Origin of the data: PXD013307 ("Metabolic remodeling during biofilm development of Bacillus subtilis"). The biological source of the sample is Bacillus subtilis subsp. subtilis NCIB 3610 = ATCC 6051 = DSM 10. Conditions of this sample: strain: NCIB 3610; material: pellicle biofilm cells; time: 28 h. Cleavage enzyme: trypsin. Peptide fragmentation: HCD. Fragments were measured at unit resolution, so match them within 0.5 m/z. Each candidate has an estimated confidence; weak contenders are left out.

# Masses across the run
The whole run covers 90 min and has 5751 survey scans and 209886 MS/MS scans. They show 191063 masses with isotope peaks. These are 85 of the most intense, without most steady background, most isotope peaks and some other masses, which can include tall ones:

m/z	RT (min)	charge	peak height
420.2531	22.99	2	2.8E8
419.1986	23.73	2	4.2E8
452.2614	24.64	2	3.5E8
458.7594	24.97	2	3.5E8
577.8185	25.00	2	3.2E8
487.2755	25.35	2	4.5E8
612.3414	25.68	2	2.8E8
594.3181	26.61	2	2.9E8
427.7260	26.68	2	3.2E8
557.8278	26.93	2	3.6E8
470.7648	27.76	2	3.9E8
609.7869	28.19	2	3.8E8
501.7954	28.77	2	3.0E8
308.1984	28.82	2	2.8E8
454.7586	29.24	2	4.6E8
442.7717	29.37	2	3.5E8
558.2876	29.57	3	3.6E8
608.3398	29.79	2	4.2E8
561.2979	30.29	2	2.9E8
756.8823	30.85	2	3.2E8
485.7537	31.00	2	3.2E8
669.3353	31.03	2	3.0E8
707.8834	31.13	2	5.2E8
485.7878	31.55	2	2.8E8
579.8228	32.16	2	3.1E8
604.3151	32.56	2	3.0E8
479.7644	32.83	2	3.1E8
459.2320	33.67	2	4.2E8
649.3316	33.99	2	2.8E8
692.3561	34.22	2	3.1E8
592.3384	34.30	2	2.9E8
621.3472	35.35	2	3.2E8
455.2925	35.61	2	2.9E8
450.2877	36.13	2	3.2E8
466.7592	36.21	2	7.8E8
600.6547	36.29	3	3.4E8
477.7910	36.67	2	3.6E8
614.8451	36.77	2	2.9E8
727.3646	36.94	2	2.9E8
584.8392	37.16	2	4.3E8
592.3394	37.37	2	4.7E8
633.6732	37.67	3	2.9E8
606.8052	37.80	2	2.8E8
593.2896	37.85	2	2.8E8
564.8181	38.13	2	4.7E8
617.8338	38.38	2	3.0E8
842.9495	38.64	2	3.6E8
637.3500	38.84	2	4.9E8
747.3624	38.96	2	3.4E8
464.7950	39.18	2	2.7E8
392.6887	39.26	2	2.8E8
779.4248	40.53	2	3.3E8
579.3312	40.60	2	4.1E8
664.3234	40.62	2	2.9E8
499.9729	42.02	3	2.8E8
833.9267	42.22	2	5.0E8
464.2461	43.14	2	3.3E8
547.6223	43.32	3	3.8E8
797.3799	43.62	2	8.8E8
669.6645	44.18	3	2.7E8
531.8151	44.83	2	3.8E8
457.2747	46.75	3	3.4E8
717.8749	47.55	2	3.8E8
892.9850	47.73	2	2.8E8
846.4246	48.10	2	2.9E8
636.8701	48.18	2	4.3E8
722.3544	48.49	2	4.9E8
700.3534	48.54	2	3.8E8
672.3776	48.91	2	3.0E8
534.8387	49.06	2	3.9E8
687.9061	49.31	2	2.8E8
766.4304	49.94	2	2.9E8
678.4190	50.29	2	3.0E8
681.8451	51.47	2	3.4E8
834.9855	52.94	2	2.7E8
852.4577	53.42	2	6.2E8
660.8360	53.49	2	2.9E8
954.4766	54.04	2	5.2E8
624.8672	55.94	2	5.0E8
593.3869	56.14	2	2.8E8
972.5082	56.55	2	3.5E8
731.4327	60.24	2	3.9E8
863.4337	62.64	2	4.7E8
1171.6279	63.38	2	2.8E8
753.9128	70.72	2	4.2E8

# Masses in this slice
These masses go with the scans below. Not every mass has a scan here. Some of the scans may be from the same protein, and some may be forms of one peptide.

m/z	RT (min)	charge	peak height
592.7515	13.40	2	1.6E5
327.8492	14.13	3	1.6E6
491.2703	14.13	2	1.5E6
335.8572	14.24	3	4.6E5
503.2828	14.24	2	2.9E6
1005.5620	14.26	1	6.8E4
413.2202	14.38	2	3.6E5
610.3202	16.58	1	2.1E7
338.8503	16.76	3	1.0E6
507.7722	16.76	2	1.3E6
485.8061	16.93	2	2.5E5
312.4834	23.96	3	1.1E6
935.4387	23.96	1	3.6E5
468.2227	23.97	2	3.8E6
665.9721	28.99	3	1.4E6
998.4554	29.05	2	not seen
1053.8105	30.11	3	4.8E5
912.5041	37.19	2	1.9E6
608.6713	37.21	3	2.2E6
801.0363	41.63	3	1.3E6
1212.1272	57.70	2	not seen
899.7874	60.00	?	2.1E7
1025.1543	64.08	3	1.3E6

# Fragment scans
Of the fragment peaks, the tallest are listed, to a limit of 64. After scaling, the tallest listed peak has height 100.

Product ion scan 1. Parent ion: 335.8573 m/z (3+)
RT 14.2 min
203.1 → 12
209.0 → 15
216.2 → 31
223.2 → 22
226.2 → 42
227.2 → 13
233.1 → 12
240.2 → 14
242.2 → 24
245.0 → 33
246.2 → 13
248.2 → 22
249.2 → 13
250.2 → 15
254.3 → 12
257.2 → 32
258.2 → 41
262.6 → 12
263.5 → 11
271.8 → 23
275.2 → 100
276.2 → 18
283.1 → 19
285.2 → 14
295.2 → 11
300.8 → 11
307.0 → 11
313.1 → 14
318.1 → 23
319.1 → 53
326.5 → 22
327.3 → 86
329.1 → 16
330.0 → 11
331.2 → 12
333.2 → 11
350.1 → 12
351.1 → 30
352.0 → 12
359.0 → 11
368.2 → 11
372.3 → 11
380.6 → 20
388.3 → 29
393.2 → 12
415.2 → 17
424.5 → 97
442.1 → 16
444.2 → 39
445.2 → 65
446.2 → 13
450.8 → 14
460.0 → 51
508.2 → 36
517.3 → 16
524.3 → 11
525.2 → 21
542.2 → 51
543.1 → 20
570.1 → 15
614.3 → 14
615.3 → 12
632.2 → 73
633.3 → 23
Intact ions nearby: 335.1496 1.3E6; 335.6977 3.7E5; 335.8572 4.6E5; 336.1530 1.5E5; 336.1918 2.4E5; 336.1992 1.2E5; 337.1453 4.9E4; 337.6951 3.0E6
Proposed sequence: SASKDEIKK
Assignment confidence: 99%
From: Chaperone protein DnaJ (dnaJ, P17631)
Matched peaks:
y_2 275.2
y_3 388.3
y_4 517.3
y_5 632.2
y_7^2 424.5
y_8^2 460.0
b_5^2 245.0
y_2-H2O 257.2
y_5 M+1 633.3

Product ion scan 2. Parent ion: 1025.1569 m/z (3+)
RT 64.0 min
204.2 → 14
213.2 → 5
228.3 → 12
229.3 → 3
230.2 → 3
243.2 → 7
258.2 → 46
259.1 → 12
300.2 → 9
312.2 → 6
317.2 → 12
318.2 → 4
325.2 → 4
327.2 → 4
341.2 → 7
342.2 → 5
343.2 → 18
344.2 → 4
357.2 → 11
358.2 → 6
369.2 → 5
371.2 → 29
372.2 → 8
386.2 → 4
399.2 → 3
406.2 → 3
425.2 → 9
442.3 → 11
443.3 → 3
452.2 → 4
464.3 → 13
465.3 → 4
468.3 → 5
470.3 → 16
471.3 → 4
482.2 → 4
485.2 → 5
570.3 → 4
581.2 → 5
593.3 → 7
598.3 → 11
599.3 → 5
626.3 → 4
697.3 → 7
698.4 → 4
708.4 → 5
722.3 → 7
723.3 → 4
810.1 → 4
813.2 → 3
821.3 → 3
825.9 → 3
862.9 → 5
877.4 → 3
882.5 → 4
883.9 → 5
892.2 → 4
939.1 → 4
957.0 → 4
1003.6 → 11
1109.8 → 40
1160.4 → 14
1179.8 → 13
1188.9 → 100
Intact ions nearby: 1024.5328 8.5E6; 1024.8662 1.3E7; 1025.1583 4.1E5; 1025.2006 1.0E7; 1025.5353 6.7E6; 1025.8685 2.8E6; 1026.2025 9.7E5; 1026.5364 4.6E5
Proposed sequence: unassigned

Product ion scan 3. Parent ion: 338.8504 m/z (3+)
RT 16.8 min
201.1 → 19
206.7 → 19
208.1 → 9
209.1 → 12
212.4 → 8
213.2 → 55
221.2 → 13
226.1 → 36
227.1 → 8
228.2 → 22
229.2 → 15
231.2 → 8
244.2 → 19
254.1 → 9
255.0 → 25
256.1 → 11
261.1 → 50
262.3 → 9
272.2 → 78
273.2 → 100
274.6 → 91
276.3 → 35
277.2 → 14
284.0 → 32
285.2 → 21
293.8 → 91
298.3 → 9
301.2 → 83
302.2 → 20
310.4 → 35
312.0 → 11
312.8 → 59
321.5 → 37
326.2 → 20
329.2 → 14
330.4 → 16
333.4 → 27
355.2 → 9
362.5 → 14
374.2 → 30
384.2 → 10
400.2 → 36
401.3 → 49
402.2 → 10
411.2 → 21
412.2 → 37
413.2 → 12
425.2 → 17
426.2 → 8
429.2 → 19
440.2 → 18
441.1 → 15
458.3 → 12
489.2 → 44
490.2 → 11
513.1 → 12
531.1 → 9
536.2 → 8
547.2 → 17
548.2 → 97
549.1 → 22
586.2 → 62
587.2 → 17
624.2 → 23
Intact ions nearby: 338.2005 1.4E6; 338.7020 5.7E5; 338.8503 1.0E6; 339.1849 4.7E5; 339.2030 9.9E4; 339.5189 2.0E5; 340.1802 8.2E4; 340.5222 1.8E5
Proposed sequence: KYHPDINK
Assignment confidence: 95%
From: Chaperone protein DnaJ (dnaJ, P17631)
Matched peaks:
y_2 261.1
y_3 374.2
y_4 489.2
y_5 586.2
y_5^2 293.8
b_3 429.2
b_5^2 321.5
b_3-H2O 411.2
a_3 401.3
y_4 M+1 490.2
y_5 M+1 587.2

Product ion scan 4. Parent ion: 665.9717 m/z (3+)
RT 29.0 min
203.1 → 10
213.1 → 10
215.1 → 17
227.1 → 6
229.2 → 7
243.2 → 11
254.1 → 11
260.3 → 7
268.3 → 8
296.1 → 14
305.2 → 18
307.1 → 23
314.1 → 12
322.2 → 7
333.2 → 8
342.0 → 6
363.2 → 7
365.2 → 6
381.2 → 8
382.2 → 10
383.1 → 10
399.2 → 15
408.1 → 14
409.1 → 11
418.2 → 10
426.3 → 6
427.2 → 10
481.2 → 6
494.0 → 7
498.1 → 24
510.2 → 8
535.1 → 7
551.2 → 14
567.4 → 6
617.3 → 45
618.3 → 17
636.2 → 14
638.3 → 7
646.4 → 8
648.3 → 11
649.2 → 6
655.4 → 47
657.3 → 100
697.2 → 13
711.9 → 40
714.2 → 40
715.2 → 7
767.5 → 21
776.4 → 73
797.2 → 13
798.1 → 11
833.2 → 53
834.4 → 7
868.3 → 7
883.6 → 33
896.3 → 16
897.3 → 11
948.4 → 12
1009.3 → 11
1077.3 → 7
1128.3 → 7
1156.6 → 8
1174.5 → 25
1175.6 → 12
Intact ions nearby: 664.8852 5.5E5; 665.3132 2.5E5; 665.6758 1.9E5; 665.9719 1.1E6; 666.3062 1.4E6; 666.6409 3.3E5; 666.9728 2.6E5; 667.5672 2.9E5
Proposed sequence: ETTIEIPREETC(+57.02)ETC(+57.02)K
Assignment confidence: 99%
From: Chaperone protein DnaJ (dnaJ, P17631)
Matched peaks:
y_2 307.1
y_3 408.1
y_5 697.2
y_10^2 655.4
y_11^2 711.9
y_12^2 776.4
y_13^2 833.2
y_14^2 883.6
b_9^2 535.1
y_10-H2O^2 646.4
b_2-H2O 213.1
b_3-H2O 314.1
b_4-H2O 427.2
a_2 203.1

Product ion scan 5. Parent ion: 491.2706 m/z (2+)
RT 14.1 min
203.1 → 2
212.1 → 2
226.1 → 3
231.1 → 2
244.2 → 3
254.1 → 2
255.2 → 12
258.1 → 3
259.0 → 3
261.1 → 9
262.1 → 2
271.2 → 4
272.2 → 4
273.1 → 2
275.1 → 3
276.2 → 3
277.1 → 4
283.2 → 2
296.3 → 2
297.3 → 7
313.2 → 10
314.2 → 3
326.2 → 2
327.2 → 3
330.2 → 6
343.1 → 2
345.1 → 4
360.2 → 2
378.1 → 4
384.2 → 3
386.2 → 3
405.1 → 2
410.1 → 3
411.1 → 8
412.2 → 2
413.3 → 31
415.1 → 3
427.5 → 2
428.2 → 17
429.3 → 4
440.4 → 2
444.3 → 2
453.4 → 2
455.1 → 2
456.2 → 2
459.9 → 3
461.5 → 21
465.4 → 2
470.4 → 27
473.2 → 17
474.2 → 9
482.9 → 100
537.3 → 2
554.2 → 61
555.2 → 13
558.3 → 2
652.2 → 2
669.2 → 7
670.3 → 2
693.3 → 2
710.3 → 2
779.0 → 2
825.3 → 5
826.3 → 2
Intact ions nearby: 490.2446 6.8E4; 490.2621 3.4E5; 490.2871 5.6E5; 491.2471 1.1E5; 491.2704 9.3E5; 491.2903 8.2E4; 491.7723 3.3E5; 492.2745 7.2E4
Proposed sequence: no peptide assigned

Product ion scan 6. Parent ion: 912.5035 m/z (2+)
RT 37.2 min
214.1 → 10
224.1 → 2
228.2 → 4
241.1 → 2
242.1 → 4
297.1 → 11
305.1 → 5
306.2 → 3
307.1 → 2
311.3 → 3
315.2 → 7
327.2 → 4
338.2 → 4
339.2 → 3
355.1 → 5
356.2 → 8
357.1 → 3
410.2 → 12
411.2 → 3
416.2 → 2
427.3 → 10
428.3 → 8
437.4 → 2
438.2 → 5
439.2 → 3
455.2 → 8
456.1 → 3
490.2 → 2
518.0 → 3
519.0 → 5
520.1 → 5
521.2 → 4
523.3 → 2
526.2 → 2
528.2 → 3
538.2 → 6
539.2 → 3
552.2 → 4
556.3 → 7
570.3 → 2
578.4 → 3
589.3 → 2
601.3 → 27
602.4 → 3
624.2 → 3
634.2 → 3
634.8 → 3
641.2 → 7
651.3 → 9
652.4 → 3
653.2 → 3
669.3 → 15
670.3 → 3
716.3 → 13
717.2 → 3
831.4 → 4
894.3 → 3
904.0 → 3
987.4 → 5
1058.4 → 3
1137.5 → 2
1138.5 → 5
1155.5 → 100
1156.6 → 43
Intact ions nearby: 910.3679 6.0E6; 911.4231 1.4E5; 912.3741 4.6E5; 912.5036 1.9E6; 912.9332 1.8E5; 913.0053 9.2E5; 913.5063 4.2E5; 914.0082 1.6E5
Proposed sequence: KINVTIPAGVDDGQQLR
Assignment confidence: 99%
From: Chaperone protein DnaJ (dnaJ, P17631)
Matched peaks:
y_3 416.2
y_5 601.3
y_6 716.3
y_7 831.4
y_9 987.4
y_10 1058.4
y_11 1155.5
y_12^2 634.8
b_2 242.1
b_3 356.2
b_4 455.2
b_5 556.3
b_6 669.3
y_4-H2O 526.2
y_11-H2O 1137.5
y_11-NH3 1138.5
b_2-H2O 224.1
b_3-H2O 338.2
b_4-NH3 438.2
b_5-H2O 538.2
b_6-H2O 651.3
b_8-H2O^2 410.2
a_2 214.1
a_4 427.3
a_5 528.2
b_3 M+1 357.1
b_4 M+1 456.1
y_5 M+1 602.4
b_6 M+1 670.3
y_6 M+1 717.2
y_11 M+1 1156.6

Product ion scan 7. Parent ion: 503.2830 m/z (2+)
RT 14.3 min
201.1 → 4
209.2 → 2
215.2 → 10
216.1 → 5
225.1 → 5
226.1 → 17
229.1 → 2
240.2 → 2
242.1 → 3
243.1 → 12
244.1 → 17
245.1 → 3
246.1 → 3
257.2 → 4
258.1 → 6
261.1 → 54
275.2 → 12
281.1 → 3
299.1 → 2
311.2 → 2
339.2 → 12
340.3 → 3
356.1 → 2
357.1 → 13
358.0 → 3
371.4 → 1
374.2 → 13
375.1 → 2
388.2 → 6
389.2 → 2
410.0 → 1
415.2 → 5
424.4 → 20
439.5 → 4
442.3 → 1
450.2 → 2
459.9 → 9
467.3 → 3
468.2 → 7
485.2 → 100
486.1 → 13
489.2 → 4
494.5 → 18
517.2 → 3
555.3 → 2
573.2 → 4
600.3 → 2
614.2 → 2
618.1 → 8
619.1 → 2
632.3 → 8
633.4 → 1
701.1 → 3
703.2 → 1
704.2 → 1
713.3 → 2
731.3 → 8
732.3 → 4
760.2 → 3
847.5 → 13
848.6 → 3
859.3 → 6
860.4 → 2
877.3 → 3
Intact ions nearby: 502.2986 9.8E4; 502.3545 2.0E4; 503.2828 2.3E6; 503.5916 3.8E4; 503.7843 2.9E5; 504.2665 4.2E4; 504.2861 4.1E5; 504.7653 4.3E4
The same neutral mass as scan 1, in a different charge state and at about the same time. The peaks in common include that scan's y_2, y_3, y_4, y_5, y_7^2 and y_8^2.
Proposed sequence: SASKDEIKK
Assignment confidence: 99%
From: Chaperone protein DnaJ (dnaJ, P17631)
Matched peaks:
y_2 275.2
y_3 388.2
y_4 517.2
y_5 632.3
y_7 847.5
y_7^2 424.4
y_8^2 459.9
b_3 246.1
b_4 374.2
b_5 489.2
b_6 618.1
b_7 731.3
b_8 859.3
y_2-H2O 257.2
y_2-NH3 258.1
b_4-NH3 357.1
b_7-H2O 713.3
parent-H2O^2 494.5
b_4-NH3 M+1 358.0
b_4 M+1 375.1
y_3 M+1 389.2
b_6 M+1 619.1
y_5 M+1 633.4
b_7 M+1 732.3
y_7 M+1 848.6
b_8 M+1 860.4

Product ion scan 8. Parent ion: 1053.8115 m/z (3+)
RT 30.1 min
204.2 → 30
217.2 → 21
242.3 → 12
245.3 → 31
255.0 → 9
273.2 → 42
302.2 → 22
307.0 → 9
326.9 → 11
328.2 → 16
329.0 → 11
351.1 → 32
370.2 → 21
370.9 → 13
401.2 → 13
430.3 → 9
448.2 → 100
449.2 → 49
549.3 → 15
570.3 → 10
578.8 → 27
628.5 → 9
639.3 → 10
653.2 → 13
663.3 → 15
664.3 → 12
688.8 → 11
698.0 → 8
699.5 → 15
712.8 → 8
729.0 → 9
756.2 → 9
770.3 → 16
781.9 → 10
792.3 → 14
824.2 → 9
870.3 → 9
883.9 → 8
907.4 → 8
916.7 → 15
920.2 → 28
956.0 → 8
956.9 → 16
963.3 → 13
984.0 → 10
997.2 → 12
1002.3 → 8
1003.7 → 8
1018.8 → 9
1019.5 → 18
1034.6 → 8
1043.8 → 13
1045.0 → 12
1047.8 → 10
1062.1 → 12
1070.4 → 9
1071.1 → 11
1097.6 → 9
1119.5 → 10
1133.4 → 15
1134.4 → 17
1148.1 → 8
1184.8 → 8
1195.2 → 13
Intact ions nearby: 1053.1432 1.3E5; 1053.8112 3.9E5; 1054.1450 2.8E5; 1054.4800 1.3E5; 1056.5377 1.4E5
Proposed sequence: GSGAKPGTNPETCSHCGGSGQLNVEQNTPFGK
Assignment confidence: 99%
From: Chaperone protein DnaJ (dnaJ, P17631)
Matched peaks:
y_2 204.2
y_3 351.1
y_4 448.2
y_5 549.3
y_6 663.3
y_9 1019.5
b_4 273.2
b_5 401.2
b_9 770.3
b_12 1097.6
b_15^2 712.8
b_23^2 1071.1
y_4-H2O 430.3
y_9-NH3 1002.3
b_8-NH3 639.3
b_23-H2O^2 1062.1
parent-H2O^3 1047.8

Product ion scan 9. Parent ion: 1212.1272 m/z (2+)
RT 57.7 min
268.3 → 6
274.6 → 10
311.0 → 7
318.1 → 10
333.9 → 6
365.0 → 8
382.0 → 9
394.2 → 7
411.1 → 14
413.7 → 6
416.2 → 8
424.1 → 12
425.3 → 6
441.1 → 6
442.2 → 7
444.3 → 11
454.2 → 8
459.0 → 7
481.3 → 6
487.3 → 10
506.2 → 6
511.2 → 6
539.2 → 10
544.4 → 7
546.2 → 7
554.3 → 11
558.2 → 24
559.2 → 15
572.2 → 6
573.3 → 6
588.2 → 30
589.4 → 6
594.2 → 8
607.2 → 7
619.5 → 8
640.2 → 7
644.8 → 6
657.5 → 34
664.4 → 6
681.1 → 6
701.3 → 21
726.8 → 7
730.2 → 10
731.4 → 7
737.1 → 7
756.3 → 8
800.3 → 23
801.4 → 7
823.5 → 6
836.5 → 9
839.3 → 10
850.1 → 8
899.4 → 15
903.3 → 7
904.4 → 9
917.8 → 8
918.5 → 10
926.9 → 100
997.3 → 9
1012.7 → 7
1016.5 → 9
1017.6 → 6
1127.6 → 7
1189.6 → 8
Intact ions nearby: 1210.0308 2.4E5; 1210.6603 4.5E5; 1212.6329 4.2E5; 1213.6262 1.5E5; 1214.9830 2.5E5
Proposed sequence: LSGQGEPGINGGPAGDLFVVFHVR
Assignment confidence: 90%
From: Chaperone protein DnaJ (dnaJ, P17631)
Matched peaks:
y_3 411.1
y_4 558.2
y_5 657.5
y_6 756.3
y_7 903.3
y_8 1016.5
y_18^2 926.9
b_6 572.2
b_9 839.3
y_3-NH3 394.2
y_5-NH3 640.2
b_6-H2O 554.3
y_8 M+1 1017.6

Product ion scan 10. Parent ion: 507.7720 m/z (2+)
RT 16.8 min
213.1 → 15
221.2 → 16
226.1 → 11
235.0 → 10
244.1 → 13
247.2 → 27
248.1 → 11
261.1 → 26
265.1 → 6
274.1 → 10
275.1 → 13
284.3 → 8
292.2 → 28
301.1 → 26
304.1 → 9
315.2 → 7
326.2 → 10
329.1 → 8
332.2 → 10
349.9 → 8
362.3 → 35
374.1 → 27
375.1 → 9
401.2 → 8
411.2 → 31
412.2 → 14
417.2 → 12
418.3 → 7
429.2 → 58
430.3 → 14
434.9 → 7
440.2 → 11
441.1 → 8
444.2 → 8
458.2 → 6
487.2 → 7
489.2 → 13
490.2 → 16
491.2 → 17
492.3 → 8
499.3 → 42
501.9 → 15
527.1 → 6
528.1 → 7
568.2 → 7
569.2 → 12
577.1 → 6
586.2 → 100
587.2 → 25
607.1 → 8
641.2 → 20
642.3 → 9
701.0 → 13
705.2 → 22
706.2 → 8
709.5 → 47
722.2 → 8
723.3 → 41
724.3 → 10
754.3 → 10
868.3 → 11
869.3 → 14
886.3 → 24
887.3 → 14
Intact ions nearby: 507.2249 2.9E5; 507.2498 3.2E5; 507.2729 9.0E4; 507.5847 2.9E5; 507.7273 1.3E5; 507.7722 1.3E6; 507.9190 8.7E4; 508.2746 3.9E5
The same neutral mass as scan 3, in a different charge state and at about the same time. The peaks in common include scan 3's b_3, y_2, y_3, y_4 and y_5.
Proposed sequence: KYHPDINK
Assignment confidence: 99%
From: Chaperone protein DnaJ (dnaJ, P17631)
Matched peaks:
y_2 261.1
y_3 374.1
y_4 489.2
y_5 586.2
y_6 723.3
y_6^2 362.3
y_7 886.3
b_3 429.2
b_5 641.2
b_6 754.3
b_7 868.3
y_5-H2O 568.2
y_5-NH3 569.2
y_7-NH3 869.3
b_2-H2O 274.1
b_2-NH3 275.1
b_3-H2O 411.2
a_3 401.2
y_3 M+1 375.1
b_3 M+1 430.3
y_5 M+1 587.2
b_5 M+1 642.3
y_6 M+1 724.3
y_7 M+1 887.3

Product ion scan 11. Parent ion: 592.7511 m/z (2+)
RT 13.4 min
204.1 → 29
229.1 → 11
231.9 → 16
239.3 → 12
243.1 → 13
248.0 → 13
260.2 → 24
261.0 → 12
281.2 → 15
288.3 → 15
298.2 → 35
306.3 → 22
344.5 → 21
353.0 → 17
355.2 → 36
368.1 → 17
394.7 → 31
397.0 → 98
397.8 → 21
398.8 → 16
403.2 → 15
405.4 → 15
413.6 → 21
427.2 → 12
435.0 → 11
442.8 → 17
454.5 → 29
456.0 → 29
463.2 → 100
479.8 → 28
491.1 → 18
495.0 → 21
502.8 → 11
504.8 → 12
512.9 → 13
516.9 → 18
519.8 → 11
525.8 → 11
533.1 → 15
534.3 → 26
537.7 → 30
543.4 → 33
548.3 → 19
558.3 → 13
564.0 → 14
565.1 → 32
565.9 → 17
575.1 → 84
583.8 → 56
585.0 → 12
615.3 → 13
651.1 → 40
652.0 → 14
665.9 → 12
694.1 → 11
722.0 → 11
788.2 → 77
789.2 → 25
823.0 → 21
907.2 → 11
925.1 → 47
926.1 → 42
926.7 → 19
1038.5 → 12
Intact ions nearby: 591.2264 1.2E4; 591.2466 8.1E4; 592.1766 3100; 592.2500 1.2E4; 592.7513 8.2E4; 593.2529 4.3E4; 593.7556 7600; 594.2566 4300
Proposed sequence: VC(+57.02)HHC(+57.02)EGTGK
Assignment confidence: 99%
From: Chaperone protein DnaJ (dnaJ, P17631)
Matched peaks:
y_2 204.1
y_5 491.1
y_6 651.1
y_7 788.2
y_7^2 394.7
y_8 925.1
y_8^2 463.2
y_9^2 543.4
b_3 397.0
b_5 694.1
b_6 823.0
a_2 231.9
b_4 or y_9-H2O^2 534.3
parent-H2O^2 583.8
y_6 M+1 652.0
y_7 M+1 789.2

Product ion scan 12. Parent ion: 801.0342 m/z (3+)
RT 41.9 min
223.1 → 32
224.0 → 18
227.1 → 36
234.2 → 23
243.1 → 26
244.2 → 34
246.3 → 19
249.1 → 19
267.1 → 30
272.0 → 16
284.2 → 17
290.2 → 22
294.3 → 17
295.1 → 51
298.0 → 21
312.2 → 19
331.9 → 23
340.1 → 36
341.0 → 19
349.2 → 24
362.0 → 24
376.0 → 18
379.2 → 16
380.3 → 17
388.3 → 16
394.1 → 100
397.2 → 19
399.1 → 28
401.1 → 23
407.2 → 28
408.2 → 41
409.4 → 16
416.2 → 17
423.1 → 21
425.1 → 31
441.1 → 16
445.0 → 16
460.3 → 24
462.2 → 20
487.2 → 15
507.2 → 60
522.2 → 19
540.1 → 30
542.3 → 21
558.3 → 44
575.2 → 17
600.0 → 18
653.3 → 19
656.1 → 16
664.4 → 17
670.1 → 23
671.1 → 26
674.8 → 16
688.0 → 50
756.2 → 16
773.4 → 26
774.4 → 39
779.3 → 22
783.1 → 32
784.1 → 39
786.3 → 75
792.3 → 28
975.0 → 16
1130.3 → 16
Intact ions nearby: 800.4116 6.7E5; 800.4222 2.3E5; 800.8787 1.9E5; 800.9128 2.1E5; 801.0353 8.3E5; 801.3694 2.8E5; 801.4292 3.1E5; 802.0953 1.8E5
Proposed sequence: not identified

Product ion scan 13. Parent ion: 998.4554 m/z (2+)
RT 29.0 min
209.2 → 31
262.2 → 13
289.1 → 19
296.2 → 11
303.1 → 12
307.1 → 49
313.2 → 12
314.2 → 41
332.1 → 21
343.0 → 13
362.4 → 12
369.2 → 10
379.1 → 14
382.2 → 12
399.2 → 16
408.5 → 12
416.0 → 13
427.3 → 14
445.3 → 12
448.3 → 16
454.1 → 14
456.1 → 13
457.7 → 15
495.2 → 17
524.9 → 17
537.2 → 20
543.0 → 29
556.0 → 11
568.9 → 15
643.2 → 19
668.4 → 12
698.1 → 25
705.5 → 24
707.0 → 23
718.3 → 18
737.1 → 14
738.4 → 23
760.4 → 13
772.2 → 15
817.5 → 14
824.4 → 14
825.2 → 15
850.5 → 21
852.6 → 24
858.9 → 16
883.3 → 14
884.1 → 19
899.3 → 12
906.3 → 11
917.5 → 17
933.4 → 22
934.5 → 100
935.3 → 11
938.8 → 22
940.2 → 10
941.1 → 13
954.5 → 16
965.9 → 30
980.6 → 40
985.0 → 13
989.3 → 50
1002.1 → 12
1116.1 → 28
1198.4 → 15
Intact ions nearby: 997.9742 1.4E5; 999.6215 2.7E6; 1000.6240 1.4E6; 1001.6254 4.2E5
Proposed sequence: ETTIEIPREETC(+57.02)ETC(+57.02)K
Assignment confidence: 99%
From: Chaperone protein DnaJ (dnaJ, P17631)
Matched peaks:
y_2 307.1
y_4 537.2
y_14^2 883.3
b_3 332.1
b_4 445.3
b_10 1198.4
y_2-H2O 289.1
b_3-H2O 314.2
b_4-H2O 427.3
parent-H2O^2 989.3

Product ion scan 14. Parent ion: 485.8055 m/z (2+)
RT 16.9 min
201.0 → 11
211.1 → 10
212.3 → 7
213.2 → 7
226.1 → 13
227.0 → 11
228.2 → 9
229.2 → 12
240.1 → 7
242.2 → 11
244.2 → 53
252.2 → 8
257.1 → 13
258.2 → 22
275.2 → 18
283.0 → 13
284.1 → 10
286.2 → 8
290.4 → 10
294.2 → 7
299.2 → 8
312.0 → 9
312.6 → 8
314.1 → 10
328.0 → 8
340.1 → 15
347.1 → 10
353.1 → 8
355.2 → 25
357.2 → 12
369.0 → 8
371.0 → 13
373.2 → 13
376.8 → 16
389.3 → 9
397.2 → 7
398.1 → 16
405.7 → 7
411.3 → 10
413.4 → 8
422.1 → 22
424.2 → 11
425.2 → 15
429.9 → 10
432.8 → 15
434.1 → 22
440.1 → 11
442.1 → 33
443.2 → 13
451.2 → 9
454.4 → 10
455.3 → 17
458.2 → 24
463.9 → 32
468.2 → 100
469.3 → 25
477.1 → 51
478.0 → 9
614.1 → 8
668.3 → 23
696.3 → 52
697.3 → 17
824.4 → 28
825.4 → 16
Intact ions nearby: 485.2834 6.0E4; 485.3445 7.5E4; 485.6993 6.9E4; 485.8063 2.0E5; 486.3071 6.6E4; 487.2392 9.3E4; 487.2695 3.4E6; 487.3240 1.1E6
Proposed sequence: no reliable match

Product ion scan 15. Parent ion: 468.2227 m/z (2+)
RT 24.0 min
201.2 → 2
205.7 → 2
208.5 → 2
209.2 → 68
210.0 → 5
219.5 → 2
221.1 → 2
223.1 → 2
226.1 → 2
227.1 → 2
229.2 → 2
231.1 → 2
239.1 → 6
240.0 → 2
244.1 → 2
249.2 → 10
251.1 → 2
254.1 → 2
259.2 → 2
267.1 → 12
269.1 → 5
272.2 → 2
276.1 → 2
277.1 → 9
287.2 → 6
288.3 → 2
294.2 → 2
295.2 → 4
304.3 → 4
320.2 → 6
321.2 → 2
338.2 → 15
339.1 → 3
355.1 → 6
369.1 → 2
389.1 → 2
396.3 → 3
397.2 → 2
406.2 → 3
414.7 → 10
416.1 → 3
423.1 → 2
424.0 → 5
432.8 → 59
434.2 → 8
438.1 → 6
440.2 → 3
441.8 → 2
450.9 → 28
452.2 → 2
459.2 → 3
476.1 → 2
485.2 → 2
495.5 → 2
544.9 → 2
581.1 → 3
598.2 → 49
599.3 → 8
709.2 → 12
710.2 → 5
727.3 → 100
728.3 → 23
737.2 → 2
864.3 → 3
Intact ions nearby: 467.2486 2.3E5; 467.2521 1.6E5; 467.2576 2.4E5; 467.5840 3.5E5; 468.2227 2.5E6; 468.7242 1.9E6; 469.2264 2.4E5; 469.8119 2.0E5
Proposed sequence: AHEFFER
Assignment confidence: 99%
From: Chaperone protein DnaJ (dnaJ, P17631)
Matched peaks:
y_2 304.3
y_4 598.2
y_5 727.3
y_6 864.3
y_6^2 432.8
b_2 209.2
b_3 338.2
y_2-NH3 287.2
y_3-NH3 434.2
y_5-H2O 709.2
b_3-H2O 320.2
parent-H2O^2 459.2
y_4 M+1 599.3
y_5-H2O M+1 710.2
y_5 M+1 728.3

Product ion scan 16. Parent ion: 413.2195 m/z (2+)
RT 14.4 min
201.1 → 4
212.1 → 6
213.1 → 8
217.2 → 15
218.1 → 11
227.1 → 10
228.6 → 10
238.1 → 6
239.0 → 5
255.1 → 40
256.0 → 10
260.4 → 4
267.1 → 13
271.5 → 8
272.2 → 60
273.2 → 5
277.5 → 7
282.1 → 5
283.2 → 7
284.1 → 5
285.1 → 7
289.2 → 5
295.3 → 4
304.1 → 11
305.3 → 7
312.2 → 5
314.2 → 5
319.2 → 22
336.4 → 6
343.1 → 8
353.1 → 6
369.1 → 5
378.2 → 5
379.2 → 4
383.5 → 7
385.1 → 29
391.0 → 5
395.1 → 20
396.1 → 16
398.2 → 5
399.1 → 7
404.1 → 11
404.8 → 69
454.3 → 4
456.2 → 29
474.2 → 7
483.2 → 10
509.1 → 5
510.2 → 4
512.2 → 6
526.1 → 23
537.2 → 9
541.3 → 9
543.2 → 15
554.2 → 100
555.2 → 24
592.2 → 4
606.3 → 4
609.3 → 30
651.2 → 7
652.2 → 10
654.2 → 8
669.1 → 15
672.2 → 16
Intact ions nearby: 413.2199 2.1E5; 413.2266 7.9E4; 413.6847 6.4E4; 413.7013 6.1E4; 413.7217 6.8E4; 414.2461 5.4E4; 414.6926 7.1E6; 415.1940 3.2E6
Proposed sequence: RDPNAPR
Assignment confidence: 99%
From: Chaperone protein DnaJ (dnaJ, P17631)
Matched peaks:
y_3 343.1
y_5 554.2
y_6 669.1
b_3 369.1
b_4 483.2
y_6-NH3 652.2
b_2-NH3 or y_2-NH3 255.1
y_2 or b_2 272.2
b_5-NH3 or y_5-NH3 537.2
parent-H2O^2 404.1
y_5 M+1 555.2

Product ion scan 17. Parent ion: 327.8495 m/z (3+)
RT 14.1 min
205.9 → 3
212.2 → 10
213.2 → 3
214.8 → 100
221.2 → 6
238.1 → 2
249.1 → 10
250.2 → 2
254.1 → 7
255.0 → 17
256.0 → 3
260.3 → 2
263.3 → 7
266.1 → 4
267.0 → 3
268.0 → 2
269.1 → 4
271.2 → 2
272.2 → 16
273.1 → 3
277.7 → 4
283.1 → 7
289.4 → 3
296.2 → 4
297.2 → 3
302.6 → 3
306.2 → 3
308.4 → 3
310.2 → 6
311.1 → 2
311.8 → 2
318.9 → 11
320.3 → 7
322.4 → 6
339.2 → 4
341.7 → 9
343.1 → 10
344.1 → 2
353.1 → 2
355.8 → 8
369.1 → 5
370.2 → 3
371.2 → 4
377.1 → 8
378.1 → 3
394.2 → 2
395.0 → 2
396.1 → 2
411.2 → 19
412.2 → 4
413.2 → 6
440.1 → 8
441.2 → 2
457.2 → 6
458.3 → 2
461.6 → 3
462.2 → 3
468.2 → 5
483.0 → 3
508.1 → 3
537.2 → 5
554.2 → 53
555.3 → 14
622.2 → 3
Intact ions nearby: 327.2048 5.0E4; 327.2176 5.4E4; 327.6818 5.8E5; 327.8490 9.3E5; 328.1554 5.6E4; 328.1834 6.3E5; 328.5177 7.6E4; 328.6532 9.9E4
Proposed sequence: RRDPNAPR
Assignment confidence: 99%
From: Chaperone protein DnaJ (dnaJ, P17631)
Matched peaks:
y_2 272.2
y_3 343.1
y_4 457.2
y_5 554.2
b_3^2 214.8
b_6^2 355.8
b_3-NH3 411.2
b_3-NH3 M+1 412.2
y_4 M+1 458.3
y_5 M+1 555.3

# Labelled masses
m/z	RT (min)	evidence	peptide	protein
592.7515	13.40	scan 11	VC(+57.02)HHC(+57.02)EGTGK	dnaJ
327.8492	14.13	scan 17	RRDPNAPR	dnaJ
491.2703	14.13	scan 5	not assigned	-
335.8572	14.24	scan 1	SASKDEIKK	dnaJ
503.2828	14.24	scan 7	SASKDEIKK	dnaJ
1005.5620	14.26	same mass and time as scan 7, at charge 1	SASKDEIKK	dnaJ
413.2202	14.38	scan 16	RDPNAPR	dnaJ
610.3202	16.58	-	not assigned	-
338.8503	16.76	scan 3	KYHPDINK	dnaJ
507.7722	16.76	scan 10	KYHPDINK	dnaJ
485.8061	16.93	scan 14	not assigned	-
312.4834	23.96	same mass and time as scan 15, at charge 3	AHEFFER	dnaJ
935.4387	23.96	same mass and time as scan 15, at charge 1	AHEFFER	dnaJ
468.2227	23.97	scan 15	AHEFFER	dnaJ
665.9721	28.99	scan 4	ETTIEIPREETC(+57.02)ETC(+57.02)K	dnaJ
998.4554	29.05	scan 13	ETTIEIPREETC(+57.02)ETC(+57.02)K	dnaJ
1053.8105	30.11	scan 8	GSGAKPGTNPETCSHCGGSGQLNVEQNTPFGK	dnaJ
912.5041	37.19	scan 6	KINVTIPAGVDDGQQLR	dnaJ
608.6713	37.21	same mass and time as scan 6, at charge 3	KINVTIPAGVDDGQQLR	dnaJ
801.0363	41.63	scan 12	not assigned	-
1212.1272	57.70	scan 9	LSGQGEPGINGGPAGDLFVVFHVR	dnaJ
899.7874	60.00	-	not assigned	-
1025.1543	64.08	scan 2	not assigned	-

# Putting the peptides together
- Scans 1, 3, 4, 6, 7, 8, 9, 10, 11, 13, 15, 16 and 17: 10 peptides of Chaperone protein DnaJ (dnaJ, P17631). These scans cover residues 15-23, 31-38, 106-113, 134-181, 187-196 and 216-263 of its 375 residues.